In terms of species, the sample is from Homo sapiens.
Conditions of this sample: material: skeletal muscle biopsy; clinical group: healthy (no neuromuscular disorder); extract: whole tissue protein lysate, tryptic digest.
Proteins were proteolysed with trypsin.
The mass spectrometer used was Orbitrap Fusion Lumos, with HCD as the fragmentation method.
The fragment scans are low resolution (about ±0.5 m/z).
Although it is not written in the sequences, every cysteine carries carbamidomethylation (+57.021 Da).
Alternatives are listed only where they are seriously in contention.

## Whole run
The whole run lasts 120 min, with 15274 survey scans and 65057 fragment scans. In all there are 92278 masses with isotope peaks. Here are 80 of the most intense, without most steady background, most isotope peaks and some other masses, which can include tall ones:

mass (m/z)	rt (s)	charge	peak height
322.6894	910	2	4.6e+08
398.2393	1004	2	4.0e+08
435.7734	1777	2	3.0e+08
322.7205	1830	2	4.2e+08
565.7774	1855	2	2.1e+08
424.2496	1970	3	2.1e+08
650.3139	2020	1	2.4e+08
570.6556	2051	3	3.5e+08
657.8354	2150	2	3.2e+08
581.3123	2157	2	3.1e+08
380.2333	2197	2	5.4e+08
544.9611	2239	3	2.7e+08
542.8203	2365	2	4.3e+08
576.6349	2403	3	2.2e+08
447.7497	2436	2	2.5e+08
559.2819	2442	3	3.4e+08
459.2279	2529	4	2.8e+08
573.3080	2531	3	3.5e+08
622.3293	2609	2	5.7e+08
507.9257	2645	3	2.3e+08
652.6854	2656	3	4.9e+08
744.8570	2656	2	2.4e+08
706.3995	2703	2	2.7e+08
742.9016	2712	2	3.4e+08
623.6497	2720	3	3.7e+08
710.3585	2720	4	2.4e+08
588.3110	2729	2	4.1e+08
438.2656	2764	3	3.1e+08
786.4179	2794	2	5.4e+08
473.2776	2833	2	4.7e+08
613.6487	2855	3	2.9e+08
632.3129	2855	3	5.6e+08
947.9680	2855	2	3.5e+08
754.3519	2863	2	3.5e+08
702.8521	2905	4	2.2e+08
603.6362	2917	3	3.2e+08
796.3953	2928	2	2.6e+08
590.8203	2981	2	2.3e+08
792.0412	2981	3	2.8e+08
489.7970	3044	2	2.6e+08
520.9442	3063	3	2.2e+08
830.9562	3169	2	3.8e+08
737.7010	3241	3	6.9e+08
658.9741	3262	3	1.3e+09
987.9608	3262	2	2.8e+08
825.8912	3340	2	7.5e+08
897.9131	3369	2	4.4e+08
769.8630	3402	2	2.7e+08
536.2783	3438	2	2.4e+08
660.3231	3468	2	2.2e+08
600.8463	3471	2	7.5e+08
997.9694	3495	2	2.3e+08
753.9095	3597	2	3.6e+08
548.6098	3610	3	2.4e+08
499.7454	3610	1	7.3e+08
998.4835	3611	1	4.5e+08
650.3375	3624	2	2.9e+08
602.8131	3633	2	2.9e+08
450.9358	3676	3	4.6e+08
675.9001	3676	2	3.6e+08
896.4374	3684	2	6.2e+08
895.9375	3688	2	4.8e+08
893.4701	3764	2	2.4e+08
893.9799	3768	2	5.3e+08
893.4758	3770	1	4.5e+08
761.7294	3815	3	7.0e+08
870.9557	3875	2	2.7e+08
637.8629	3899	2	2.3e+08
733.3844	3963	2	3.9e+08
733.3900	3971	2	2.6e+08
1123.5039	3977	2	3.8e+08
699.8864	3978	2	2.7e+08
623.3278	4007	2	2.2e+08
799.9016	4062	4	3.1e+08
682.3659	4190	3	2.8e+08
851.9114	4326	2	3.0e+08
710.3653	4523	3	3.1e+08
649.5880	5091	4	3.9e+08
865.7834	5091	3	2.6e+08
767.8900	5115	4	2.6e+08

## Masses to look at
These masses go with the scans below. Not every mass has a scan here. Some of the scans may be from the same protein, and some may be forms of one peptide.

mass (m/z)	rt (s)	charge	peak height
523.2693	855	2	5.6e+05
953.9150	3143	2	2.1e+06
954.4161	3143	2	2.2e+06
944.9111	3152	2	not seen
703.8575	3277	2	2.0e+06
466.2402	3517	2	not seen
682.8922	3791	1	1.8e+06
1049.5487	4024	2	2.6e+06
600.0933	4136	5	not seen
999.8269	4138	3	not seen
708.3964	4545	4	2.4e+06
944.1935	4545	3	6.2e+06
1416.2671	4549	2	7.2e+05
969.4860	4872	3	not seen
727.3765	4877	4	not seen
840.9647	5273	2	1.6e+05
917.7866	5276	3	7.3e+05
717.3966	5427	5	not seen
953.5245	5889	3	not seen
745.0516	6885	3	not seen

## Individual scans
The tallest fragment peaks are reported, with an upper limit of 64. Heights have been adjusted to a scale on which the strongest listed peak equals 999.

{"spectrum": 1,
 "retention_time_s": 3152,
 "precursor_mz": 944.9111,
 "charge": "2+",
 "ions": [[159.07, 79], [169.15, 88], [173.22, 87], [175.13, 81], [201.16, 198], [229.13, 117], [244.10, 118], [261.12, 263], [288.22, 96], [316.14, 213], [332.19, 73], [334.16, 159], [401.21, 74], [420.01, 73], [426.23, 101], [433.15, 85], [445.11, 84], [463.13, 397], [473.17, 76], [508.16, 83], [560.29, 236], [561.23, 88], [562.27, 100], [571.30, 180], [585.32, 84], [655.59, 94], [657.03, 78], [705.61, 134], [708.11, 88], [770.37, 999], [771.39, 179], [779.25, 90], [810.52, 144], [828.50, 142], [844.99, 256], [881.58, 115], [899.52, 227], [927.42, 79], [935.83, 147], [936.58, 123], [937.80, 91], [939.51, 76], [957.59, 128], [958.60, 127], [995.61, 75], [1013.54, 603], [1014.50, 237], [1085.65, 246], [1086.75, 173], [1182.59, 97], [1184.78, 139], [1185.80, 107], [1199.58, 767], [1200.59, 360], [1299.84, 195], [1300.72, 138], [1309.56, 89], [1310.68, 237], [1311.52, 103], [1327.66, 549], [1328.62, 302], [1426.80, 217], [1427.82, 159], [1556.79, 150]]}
Peak assignments: y8 (770.37), y11 (1199.58), y10 (1013.54), y12 (1327.66), b4 (463.13), y11 isotope (1200.59), y12 isotope (1328.62), y10 isotope (1014.50), y12-NH3 (1310.68), y6 (560.29), y9 (899.52), y13 (1426.80), b3-H2O (316.14), y8 isotope (771.39), y13 isotope (1427.82), b3 (334.16), precursor-H2O^2+ (935.83), y2 (244.10), y12-NH3 isotope (1311.52), b5 (562.27), y11-NH3 (1182.59), y6 isotope (561.23), b4-H2O (445.11), y1 or a2 (175.13), imm. W (159.07), y5 (473.17), y10-H2O (995.61)
What it could be:
* DSMEVQWNEPISDGGS(-18.01)R (possible, 55%)
* DSMEVQWNEPISD(-18.01)GGSR (unlikely, 35%)
The site of the modification is ambiguous.
Source protein: Titin (TTN, Q8WZ42)

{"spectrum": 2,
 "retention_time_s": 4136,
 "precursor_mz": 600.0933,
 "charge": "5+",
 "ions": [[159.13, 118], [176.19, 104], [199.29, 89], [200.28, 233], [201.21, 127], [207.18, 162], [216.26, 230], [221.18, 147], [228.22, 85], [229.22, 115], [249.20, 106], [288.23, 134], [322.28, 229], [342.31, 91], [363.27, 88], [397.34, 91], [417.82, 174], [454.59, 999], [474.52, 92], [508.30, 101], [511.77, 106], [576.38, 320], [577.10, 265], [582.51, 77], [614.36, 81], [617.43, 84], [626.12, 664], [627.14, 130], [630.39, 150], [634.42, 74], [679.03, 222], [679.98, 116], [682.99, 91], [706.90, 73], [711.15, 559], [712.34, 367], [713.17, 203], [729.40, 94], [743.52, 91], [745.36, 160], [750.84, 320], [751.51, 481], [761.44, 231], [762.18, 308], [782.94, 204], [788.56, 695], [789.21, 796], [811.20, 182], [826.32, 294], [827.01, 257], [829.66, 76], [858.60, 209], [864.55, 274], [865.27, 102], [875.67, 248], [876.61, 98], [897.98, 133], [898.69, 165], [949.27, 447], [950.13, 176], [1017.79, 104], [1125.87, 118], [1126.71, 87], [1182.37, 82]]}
Peak assignments: y6^2+ (454.59), b14^2+ (789.21), y19^3+ (788.56), y9^2+ (626.12), y11^2+ (711.15), y15^2+ (949.27), y8^2+ (576.38), y18^3+ (750.84), y20^3+ (826.32), y14^2+ (875.67), y12^2+ (761.44), y2 (322.28), y13^2+ (811.20), b3-H2O (288.23), y22^3+ (897.98), y18^2+ (1125.87), b2 (159.13), y7^2+ (511.77), y16^2+ (1017.79), b7-H2O or b13-H2O^2+ (729.40), y19^2+ (1182.37), y4 (614.36), b6 (634.42), y17-NH3^3+ (706.90)
What it could be:
* ASFTNIIDTHFEVTGLVEDHRYEFR (probable, 90%)
Source protein: Titin (TTN, Q8WZ42)

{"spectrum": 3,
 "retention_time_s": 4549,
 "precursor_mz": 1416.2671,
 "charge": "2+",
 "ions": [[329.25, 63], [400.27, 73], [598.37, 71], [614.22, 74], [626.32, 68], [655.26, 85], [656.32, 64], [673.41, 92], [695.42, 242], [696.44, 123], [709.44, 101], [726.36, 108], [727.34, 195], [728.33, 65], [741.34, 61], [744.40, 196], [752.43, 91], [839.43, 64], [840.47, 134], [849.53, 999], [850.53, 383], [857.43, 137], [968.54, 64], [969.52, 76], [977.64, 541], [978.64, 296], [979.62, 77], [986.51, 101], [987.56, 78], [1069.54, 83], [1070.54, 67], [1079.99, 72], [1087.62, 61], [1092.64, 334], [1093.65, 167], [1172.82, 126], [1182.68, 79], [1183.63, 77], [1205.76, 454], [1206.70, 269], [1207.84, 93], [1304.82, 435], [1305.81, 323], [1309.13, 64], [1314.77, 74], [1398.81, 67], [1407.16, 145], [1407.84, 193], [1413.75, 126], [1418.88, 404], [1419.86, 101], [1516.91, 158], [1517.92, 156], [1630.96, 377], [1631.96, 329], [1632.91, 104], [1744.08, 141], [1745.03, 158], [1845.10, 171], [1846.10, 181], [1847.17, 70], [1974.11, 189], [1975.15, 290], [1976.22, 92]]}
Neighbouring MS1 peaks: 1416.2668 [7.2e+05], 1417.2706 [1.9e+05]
Peak assignments: y9 (849.53), y10 (977.64), y12 (1205.76), y13 (1304.82), y9 isotope (850.53), y16 (1630.96), y11 (1092.64), y16 isotope (1631.96), y13 isotope (1305.81), y10 isotope (978.64), y12 isotope (1206.70), y7 (695.42), b8 (744.40), b8-NH3 (727.34), y19 (1974.11), y18 isotope (1846.10), y18 (1845.10), y11 isotope (1093.65), y15 (1516.91), y17 isotope (1745.03), y15 isotope (1517.92), y17 (1744.08), b9 (857.43), b9-NH3 (840.47), b14 (1413.75), y23^2+ (1172.82), y7 isotope (696.44), b8-H2O (726.36), b10 (986.51), y14^2+ (709.44), b7 (673.41), y8 (752.43), b7-H2O (655.26), b11-H2O (1069.54), b12-H2O (1182.68), b10-NH3 (969.52), b13 (1314.77), y4 (400.27), y21^2+ (1079.99), y6 (598.37), b8-NH3 isotope (728.33), b9-H2O (839.43), b10-H2O (968.54), b3 (329.25), b11 (1087.62)
What it could be:
* LTNSAGEAIETLNVIVLDKPGPPTGPVK isolated at M+1 (possible, 45%)
Source protein: Titin (TTN, Q8WZ42), if the peptide is right

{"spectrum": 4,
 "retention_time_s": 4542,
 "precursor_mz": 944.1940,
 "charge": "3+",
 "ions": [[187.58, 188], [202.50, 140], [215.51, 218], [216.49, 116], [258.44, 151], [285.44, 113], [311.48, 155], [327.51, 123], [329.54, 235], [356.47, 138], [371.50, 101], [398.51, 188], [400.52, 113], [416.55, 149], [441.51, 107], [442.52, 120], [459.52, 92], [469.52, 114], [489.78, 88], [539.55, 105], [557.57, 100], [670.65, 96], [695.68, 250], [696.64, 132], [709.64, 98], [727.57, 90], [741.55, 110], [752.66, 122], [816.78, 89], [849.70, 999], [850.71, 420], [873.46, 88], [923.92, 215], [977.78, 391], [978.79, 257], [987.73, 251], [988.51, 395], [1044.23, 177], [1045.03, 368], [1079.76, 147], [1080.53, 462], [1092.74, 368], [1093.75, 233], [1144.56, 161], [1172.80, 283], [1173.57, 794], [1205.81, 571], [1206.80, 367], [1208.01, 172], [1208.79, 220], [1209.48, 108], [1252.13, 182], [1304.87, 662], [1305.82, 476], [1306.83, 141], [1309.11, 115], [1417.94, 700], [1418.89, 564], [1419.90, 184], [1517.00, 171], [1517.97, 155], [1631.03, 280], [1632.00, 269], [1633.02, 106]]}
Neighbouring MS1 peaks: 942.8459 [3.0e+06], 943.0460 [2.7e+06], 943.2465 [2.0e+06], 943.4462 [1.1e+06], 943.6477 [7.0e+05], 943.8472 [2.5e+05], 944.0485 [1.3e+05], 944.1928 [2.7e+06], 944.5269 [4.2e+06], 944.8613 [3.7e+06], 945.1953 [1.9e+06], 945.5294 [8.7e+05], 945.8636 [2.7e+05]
Peak assignments: y9 (849.70), y14 (1417.94), y13 (1304.87), y12 (1205.81), y14 isotope (1418.89), y13 isotope (1305.82), y9 isotope (850.71), y10 (977.78), y11 (1092.74), y12 isotope (1206.80), y23^2+ or a12 (1172.80), y16 (1631.03), y16 isotope (1632.00), y10 isotope (978.79), y19^2+ (987.73), y7 (695.68), y11 isotope (1093.75), b4-H2O (398.51), y25^2+ (1252.13), y20^2+ (1044.23), y15 (1517.00), y22^2+ (1144.56), y15 isotope (1517.97), y21^2+ (1079.76), y7 isotope (696.64), y8 (752.66), y26^2+ (1309.11), b5-H2O (469.52), y4 (400.52), y14^2+ (709.64), b8-NH3 (727.57), y10^2+ (489.78)
What it could be:
* LTNSAGEAIETLNVIVLDKPGPPTGPVK (confident, 99%)
Source protein: Titin (TTN, Q8WZ42)

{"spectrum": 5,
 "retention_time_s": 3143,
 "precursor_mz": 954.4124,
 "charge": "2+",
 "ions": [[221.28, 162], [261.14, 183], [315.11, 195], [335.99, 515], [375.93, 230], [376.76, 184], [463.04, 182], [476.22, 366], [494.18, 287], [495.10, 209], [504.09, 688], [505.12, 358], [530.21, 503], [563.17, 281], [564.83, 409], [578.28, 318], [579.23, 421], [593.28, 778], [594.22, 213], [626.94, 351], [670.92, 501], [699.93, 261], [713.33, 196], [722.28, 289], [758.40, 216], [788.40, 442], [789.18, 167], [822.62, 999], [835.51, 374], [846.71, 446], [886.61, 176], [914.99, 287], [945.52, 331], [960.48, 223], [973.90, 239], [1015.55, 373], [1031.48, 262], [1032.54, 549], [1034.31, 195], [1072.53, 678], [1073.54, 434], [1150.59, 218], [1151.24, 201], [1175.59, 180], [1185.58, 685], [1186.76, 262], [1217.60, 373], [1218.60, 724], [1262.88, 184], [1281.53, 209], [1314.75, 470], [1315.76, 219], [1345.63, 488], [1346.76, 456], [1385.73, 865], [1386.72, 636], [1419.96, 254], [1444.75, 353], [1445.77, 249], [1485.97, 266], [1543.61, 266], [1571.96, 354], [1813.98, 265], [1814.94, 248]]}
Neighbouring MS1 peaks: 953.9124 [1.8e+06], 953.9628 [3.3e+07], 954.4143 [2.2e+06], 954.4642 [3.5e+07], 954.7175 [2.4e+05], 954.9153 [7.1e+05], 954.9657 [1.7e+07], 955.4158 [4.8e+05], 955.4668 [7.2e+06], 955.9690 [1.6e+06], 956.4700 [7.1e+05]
Peak assignments: y12 (1345.63), y12 isotope (1346.76), y8 (788.40), y11 (1217.60), y13 (1444.75), y6 (578.28), y10 (1031.48), y13 isotope (1445.77), y4 (375.93), b4 (463.04)
What it could be:
* DSMEVQWNEPISDGGSR isolated at M+1 (unlikely, 30%)
* DSMEVQWN(+0.98)EPISDGGSR (unlikely, 30%)
* DSMEVQ(+0.98)WNEPISDGGSR (unlikely, 20%)
Source protein: Titin (TTN, Q8WZ42), if the peptide is right

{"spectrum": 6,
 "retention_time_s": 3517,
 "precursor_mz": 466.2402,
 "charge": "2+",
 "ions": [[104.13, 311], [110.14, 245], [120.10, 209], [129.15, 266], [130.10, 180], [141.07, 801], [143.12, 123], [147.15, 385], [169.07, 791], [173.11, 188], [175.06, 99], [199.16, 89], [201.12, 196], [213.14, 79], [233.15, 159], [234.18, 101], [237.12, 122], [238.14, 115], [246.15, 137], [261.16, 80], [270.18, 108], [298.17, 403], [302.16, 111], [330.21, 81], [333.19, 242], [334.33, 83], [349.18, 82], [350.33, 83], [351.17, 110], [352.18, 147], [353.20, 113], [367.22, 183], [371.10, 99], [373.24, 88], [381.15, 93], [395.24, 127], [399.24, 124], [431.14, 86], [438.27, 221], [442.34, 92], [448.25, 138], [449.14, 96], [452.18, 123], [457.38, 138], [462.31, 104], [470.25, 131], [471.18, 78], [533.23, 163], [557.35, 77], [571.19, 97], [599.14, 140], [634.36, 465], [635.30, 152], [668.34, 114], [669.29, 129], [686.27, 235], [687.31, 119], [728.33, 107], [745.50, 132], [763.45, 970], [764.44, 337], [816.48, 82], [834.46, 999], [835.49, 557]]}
Peak assignments: y8 (834.46), y7 (763.45), a2 (141.07), b2 (169.07), y8 isotope (835.49), y6 (634.36), b3 (298.17), y1 (147.15), y7 isotope (764.44), y3 (333.19), b7 (686.27), y5 (533.23), y6 isotope (635.30), precursor-H2O^2+ (457.38), y2 (246.15), b5 (470.25), b4 (399.24), b5-H2O (452.18), b7 isotope (687.31), b7-H2O (668.34), a3 (270.18), y4 (462.31), b4-H2O (381.15)
What it could be:
* PAETAESVK (confident, 99%)
Source protein: Titin (TTN, Q8WZ42)

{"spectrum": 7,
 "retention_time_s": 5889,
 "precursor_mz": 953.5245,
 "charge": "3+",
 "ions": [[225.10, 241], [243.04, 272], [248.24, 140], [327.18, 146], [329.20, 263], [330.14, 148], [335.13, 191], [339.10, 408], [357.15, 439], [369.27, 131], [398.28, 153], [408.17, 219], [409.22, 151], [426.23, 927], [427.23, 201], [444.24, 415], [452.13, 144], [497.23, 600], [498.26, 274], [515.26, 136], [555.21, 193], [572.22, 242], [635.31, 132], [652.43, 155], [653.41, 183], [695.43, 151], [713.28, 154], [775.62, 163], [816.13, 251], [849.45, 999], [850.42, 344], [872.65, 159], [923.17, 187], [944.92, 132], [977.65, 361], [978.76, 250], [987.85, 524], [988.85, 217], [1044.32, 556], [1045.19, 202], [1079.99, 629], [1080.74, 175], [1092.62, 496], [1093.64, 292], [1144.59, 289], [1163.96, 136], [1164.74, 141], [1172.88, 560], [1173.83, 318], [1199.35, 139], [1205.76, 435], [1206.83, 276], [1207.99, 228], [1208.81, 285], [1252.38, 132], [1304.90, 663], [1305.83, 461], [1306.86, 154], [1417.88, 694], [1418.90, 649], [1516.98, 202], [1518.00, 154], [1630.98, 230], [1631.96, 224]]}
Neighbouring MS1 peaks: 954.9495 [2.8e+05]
Compared with scan 4, the neutral mass is about 27.99 Da heavier. Shared peaks include scan 4's y13, y14, y15, y16, y19^2+, y20^2+, y21^2+ and y22^2+.
Peak assignments: y9 (849.45), b4-H2O (426.23), y14 (1417.88), y13 (1304.90), y14 isotope (1418.90), y21^2+ (1079.99), b5-H2O (497.23), y23^2+ (1172.88), y20^2+ (1044.32), y19^2+ (987.85), y11 (1092.62), y13 isotope (1305.83), b3 (357.15), y12 (1205.76), b4 (444.24), b3-H2O (339.10), y10 (977.65), y9 isotope (850.42), y11 isotope (1093.64), y22^2+ (1144.59), y12 isotope (1206.83), b2 (243.04), a3 (329.20), y16^2+ (816.13), y10 isotope (978.76), b6 (572.22), b2-H2O (225.10), y16 (1630.98), y16 isotope (1631.96), y15 (1516.98), b6-NH3 (555.21), y18^2+ (923.17), y17^2+ (872.65), y15 isotope (1518.00), y7 (695.43), y24-H2O^2+ (1199.35), b5 (515.26)
What it could be:
* (+27.99)-LTNSAGEAIETLNVIVLDKPGPPTGPVK (likely, 75%)
* LT(+27.99)NSAGEAIETLNVIVLDKPGPPTGPVK (unlikely, 10%)
The site of the modification is ambiguous.
Source protein: Titin (TTN, Q8WZ42)

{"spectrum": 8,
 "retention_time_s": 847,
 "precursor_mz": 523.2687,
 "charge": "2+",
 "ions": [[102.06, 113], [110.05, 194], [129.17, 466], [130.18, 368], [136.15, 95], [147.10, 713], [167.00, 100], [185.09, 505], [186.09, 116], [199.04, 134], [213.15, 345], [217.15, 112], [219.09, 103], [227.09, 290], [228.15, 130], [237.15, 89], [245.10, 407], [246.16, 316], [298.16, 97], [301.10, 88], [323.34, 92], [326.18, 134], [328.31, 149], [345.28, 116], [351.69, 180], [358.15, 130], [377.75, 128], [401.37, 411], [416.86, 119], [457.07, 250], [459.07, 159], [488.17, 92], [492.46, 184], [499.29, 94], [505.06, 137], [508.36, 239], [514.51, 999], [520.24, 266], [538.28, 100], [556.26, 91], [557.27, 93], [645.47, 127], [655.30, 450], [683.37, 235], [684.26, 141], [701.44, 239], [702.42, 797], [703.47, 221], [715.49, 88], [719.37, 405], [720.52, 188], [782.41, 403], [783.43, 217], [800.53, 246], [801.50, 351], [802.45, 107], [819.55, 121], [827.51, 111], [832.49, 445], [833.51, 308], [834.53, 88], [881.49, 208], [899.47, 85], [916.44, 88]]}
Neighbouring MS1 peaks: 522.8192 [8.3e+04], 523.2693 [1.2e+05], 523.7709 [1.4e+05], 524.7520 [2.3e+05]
Peak assignments: precursor-H2O^2+ (514.51), y6 (702.42), y1 (147.10), y1-H2O (129.17), y7^2+ or b4 (401.37), b2 (245.10), b7-H2O (782.41), y7 (801.50), b2-H2O (227.09), b5-H2O (520.24), b7 (800.53), y4 (508.36), b6 (701.44), b6-H2O (683.37), y6 isotope (703.47), b7-H2O isotope (783.43), b8-H2O (881.49), imm. H (110.05), y8^2+ (459.07), y3-NH3 (328.31), b3-H2O (326.18), y5 (645.47), y3 (345.28), a1 (102.06), a2 (217.15), y7 isotope (802.45), b5 (538.28), imm. Y (136.15), y5^2+ (323.34), y8 (916.44), b8 (899.47)
What it could be:
* EDVGHYVVK (confident, 99%)
Source protein: Titin (TTN, Q8WZ42)

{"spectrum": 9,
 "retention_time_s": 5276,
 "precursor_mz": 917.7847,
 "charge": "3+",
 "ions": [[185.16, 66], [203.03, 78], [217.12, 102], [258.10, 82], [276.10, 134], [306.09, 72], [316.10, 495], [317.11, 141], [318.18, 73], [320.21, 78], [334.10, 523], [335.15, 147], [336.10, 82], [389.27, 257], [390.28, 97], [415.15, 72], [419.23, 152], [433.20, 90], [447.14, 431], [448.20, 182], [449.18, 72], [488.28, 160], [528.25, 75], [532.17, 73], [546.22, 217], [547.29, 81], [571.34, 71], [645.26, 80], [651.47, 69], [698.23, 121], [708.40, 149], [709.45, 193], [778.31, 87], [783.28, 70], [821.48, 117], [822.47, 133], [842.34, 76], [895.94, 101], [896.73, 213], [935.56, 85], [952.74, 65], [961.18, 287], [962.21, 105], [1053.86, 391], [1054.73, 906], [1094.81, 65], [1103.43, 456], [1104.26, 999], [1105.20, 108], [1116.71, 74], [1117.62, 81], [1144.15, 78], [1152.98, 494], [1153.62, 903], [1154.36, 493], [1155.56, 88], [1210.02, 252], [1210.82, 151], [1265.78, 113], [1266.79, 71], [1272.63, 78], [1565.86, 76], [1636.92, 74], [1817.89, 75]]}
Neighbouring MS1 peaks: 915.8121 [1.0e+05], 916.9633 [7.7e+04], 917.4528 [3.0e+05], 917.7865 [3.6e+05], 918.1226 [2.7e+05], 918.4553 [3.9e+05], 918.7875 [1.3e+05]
Peak assignments: none made
What it could be: not identified

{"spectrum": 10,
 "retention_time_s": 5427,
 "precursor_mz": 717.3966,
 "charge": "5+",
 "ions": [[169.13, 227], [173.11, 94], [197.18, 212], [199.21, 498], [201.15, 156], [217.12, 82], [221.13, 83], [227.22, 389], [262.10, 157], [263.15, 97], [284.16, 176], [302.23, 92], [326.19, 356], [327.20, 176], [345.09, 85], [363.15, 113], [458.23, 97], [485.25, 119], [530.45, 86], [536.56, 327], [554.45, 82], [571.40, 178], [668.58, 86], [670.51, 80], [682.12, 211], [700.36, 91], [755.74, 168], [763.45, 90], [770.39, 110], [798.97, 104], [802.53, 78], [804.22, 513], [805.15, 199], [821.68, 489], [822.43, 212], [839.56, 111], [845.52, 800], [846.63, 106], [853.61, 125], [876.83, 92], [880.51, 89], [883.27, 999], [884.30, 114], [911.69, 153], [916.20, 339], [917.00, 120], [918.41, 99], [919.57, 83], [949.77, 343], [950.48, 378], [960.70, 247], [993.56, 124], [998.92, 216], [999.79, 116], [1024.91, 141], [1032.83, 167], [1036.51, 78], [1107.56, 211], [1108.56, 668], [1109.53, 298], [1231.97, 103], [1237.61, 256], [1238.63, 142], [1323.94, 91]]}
Peak assignments: y24^3+ (883.27), y23^3+ (845.52), y14^2+ (804.22), a2 (199.21), y22^3+ (821.68), b2 (227.22), y26^3+ (949.77), y25^3+ (916.20), y17^2+ (960.70), y12^2+ (682.12), y4 (571.40), y2 (284.16), y13^2+ (755.74), y18^2+ (1024.91), y15^2+ (853.61), y22^2+ (1231.97), y24^2+ (1323.94), y5 (670.51), y9 (1036.51), y21^3+ (802.53)
What it could be:
* LLFNTFTVLAGEDLKVDVPFIGRPTPAVTWHK isolated at M+1 (probable, 85%)
Source protein: Titin (TTN, Q8WZ42)

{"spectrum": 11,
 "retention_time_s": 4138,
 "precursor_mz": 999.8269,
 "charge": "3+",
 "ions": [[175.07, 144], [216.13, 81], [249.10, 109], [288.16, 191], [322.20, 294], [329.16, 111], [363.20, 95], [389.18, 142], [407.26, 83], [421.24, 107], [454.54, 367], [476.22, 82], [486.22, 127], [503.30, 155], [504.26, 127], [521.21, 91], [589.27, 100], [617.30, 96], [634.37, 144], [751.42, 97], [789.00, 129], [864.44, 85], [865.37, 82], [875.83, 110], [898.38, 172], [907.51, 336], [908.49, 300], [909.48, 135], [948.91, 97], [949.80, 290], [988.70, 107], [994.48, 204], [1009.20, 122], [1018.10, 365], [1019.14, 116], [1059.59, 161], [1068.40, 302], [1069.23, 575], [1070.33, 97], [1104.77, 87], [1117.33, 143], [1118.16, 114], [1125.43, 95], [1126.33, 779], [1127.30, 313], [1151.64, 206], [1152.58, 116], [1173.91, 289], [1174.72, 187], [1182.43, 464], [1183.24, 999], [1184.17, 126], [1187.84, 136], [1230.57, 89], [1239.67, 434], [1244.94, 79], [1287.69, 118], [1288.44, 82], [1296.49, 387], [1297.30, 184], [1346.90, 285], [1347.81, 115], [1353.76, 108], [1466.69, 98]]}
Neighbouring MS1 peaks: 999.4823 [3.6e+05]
Peak assignments: b21-H2O^2+ (1183.24), y19^2+ (1182.43), y6^2+ (454.54), y6 (907.51), y17^2+ (1068.40), y2 (322.20), y8 (1151.64), b3-H2O (288.16), b5-H2O (503.30), y1 (175.07), b6 (634.37), b4-H2O (389.18), b14^2+ (789.00), y8 isotope (1152.58), y14^2+ (875.83), y15^2+ (948.91), b6-NH3 (617.30), y18^2+ (1125.43), b5 (521.21), b11-NH3 (1230.57), y21^3+ (864.44), b4 (407.26)
What it could be:
* ASFTNIIDTHFEVTGLVEDHRYEFR isolated at M+1 (possible, 50%)
* ASFTNIIDTHFEVTGLVEDHR(+0.98)YEFR (unlikely, 5%)
Deamidation and a 13C precursor both add about 1 Da.
Source protein: Titin (TTN, Q8WZ42), if the peptide is right

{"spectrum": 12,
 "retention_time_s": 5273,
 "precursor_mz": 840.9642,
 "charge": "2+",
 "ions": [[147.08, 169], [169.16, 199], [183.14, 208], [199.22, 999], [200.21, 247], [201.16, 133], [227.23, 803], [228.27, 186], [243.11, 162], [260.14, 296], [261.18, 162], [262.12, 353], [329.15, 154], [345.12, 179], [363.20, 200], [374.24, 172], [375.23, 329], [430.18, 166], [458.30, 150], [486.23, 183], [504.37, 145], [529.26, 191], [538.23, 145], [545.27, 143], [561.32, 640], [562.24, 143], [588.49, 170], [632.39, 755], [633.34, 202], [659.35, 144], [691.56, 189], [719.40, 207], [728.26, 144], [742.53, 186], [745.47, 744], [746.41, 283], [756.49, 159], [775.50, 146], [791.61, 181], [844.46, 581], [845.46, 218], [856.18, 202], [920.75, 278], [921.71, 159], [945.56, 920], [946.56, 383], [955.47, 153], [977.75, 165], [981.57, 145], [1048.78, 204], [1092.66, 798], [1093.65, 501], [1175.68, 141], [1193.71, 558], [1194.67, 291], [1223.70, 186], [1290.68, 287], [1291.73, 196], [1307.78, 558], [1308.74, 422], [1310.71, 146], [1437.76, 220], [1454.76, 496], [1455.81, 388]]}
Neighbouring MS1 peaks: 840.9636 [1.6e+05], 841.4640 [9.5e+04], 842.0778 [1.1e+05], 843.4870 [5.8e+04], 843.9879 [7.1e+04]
Peak assignments: a2 (199.22), y9 (945.56), b2 (227.23), y10 (1092.66), y6 (632.39), y7 (745.47), y5 (561.32), y8 (844.46), y11 (1193.71), y12 (1307.78), y10 isotope (1093.65), y13 (1454.76), y12 isotope (1308.74), y13 isotope (1455.81), y9 isotope (946.56), y3 (375.23), y2 (260.14), y11 isotope (1194.67), y12-NH3 (1290.68), y7 isotope (746.41), y13-NH3 (1437.76), y8 isotope (845.46), b6-NH3 (719.40), y6 isotope (633.34), y12-NH3 isotope (1291.73), y4-H2O (486.23), b3 (374.24), y11-H2O^2+ (588.49), y1 (147.08), y2-NH3 (243.11), y14-H2O^2+ (775.50), y4 (504.37), y5 isotope (562.24), y11-H2O (1175.68)
What it could be:
* LLFNTFTVLAGEDLK (confident, 99%)
Source protein: Titin (TTN, Q8WZ42)

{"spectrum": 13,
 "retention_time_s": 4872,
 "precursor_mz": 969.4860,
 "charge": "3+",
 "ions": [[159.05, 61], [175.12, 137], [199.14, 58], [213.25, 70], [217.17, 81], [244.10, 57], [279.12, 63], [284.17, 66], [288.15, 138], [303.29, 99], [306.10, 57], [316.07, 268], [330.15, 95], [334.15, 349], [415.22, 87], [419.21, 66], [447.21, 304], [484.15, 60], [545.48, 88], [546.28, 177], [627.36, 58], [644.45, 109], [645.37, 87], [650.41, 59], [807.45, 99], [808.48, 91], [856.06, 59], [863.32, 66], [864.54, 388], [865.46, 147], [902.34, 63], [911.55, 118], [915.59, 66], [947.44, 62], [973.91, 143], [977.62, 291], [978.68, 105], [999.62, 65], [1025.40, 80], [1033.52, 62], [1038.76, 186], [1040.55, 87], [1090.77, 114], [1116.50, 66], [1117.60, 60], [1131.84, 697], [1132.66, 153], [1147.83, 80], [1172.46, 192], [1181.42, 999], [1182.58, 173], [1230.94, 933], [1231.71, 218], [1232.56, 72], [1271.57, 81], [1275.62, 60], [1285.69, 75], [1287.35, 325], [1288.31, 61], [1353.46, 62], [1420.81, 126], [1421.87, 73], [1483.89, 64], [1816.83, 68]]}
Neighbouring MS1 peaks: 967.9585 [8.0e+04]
Peak assignments: y21^2+ or b22^2+ (1181.42), y22^2+ (1230.94), y20^2+ (1131.84), y7 (864.54), b3 (334.15), y23^2+ (1287.35), b4 (447.21), y8 (977.62), b3-H2O (316.07), y19^2+ (1038.76), b5 (546.28), y7 isotope (865.46), y18^2+ (973.91), y1 (175.12), y13 (1420.81), b25^3+ (911.55), y9 (1090.77), y5 (644.45), y8 isotope (978.68), y2 (303.29), y6 (807.45), y4 (545.48), y3-NH3 (415.22), y13 isotope (1421.87), b17 (1816.83), a4 (419.21), b9 (1116.50), y24^3+ (902.34), imm. W (159.05), a3 (306.10)
What it could be:
* DSMIVVWERPASDGGSEILGYVLEKR (probable, 90%)
Source protein: Titin (TTN, Q8WZ42)

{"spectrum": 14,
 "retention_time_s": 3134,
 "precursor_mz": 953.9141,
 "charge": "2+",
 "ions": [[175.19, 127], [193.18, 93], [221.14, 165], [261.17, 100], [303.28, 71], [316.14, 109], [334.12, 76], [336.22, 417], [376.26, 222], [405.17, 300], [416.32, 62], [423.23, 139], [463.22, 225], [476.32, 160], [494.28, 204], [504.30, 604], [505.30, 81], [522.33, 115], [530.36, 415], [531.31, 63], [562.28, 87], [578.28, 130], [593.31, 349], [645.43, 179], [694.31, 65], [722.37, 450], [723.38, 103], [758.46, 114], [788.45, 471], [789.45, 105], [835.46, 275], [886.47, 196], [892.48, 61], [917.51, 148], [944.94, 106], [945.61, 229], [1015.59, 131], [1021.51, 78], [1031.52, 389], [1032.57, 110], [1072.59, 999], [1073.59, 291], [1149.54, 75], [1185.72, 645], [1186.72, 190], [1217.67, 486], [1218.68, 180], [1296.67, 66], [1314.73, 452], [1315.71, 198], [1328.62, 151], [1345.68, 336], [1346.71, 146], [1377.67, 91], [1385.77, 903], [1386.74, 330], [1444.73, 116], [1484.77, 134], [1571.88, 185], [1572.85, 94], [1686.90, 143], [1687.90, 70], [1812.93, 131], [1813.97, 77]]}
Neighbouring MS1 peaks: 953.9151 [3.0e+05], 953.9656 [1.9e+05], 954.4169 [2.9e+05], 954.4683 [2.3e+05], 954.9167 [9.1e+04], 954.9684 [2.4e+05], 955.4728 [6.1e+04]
Peak assignments: y11 (1217.67), y8 (788.45), y10 (1031.52), y12 (1345.68), b4 (463.22), y4 (376.26), y11 isotope (1218.68), y12-NH3 (1328.62), y9 (917.51), y12 isotope (1346.71), y15-H2O (1686.90), y6 (578.28), y1 (175.19), y13 (1444.73), y10 isotope (1032.57), b3-H2O (316.14), precursor-H2O^2+ (944.94), y8 isotope (789.45), b5 (562.28), b3 (334.12), y15-H2O isotope (1687.90)
What it could be:
* DSMEVQWNEPISDGGSR (confident, 99%)
Source protein: Titin (TTN, Q8WZ42)

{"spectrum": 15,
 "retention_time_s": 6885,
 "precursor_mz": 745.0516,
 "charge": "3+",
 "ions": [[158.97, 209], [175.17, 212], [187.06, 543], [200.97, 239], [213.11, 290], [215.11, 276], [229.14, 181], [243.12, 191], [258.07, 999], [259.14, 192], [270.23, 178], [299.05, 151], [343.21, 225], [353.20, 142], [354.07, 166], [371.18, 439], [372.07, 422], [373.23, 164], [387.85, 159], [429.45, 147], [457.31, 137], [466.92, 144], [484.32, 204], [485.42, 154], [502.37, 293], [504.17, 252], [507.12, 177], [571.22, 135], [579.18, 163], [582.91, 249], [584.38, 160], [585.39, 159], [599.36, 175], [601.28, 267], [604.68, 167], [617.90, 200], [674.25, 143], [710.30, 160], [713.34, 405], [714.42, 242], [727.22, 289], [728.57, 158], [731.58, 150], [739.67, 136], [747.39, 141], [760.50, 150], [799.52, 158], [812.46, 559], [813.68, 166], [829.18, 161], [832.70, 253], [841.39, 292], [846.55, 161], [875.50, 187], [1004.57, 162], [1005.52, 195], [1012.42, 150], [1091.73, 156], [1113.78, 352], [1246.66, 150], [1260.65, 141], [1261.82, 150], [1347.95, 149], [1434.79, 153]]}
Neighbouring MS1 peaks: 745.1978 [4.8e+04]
Peak assignments: none made
What it could be: no confident match

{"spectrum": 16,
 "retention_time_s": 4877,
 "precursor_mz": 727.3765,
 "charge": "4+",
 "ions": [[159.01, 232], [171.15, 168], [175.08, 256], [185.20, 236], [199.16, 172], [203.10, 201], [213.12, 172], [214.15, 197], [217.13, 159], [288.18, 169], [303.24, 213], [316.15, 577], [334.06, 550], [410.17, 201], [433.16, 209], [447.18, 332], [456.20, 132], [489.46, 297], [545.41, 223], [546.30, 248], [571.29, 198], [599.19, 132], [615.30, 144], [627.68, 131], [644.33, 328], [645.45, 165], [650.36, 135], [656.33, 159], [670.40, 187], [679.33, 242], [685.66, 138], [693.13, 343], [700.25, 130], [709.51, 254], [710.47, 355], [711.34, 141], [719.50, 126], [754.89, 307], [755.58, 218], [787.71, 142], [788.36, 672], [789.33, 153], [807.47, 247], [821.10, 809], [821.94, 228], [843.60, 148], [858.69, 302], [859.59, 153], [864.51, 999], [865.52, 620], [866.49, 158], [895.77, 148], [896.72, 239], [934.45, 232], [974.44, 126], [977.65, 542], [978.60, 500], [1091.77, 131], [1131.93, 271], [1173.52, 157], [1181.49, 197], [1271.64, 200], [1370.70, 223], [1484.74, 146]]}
Same neutral mass as scan 13, at another charge and at about the same time. The peaks in common include scan 13's b5, y1, y2, y4, y5, y6, y7 and y8.
Peak assignments: y7 (864.51), y22^3+ (821.10), y7 isotope (865.52), b3-H2O (316.15), b3 (334.06), y8 (977.65), y19^3+ (693.13), b4 (447.18), y5 (644.33), y20^3+ (754.89), y23^3+ (858.69), y8^2+ (489.46), b21^2+ or y20^2+ (1131.93), y1 (175.08), b5 (546.30), y6 (807.47), imm. W (159.01), y4 (545.41), y2 (303.24), b2 (203.10), b22^2+ or y21^2+ (1181.49), y5 isotope (645.45), y18^2+ (974.44)
What it could be:
* DSMIVVWERPASDGGSEILGYVLEKR (confident, 99%)
Source protein: Titin (TTN, Q8WZ42)

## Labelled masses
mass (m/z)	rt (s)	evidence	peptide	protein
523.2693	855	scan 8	EDVGHYVVK	TTN
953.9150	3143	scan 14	DSMEVQWNEPISDGGSR	TTN
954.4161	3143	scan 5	DSMEVQWNEPISDGGSR isolated at M+1 (only a guess)	TTN, if the peptide is right
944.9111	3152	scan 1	DSMEVQWNEPISDGGS(-18.01)R (site uncertain)	TTN
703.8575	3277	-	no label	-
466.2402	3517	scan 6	PAETAESVK	TTN
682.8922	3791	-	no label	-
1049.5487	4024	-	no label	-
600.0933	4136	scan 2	ASFTNIIDTHFEVTGLVEDHRYEFR	TTN
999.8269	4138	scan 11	ASFTNIIDTHFEVTGLVEDHRYEFR isolated at M+1 (uncertain)	TTN, if the peptide is right
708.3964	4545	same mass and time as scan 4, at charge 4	LTNSAGEAIETLNVIVLDKPGPPTGPVK	TTN
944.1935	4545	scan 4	LTNSAGEAIETLNVIVLDKPGPPTGPVK	TTN
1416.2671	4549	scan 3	LTNSAGEAIETLNVIVLDKPGPPTGPVK isolated at M+1 (only a guess)	TTN, if the peptide is right
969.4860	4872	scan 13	DSMIVVWERPASDGGSEILGYVLEKR	TTN
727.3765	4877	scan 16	DSMIVVWERPASDGGSEILGYVLEKR	TTN
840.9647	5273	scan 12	LLFNTFTVLAGEDLK	TTN
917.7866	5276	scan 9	no label	-
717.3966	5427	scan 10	LLFNTFTVLAGEDLKVDVPFIGRPTPAVTWHK isolated at M+1	TTN
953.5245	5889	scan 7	(+27.99)-LTNSAGEAIETLNVIVLDKPGPPTGPVK (site uncertain)	TTN
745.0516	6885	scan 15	no label	-

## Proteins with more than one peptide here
- Scans 1, 2, 4, 6, 7, 8, 10, 12, 13, 14 and 16: 8 peptides of Titin (TTN, Q8WZ42). These scans cover residues 22963-22971, 23079-23110, 23140-23176, 23282-23298, 23415-23439 and 23678-23703 of its 34350 residues. Scans 3, 5 and 11 may belong here too.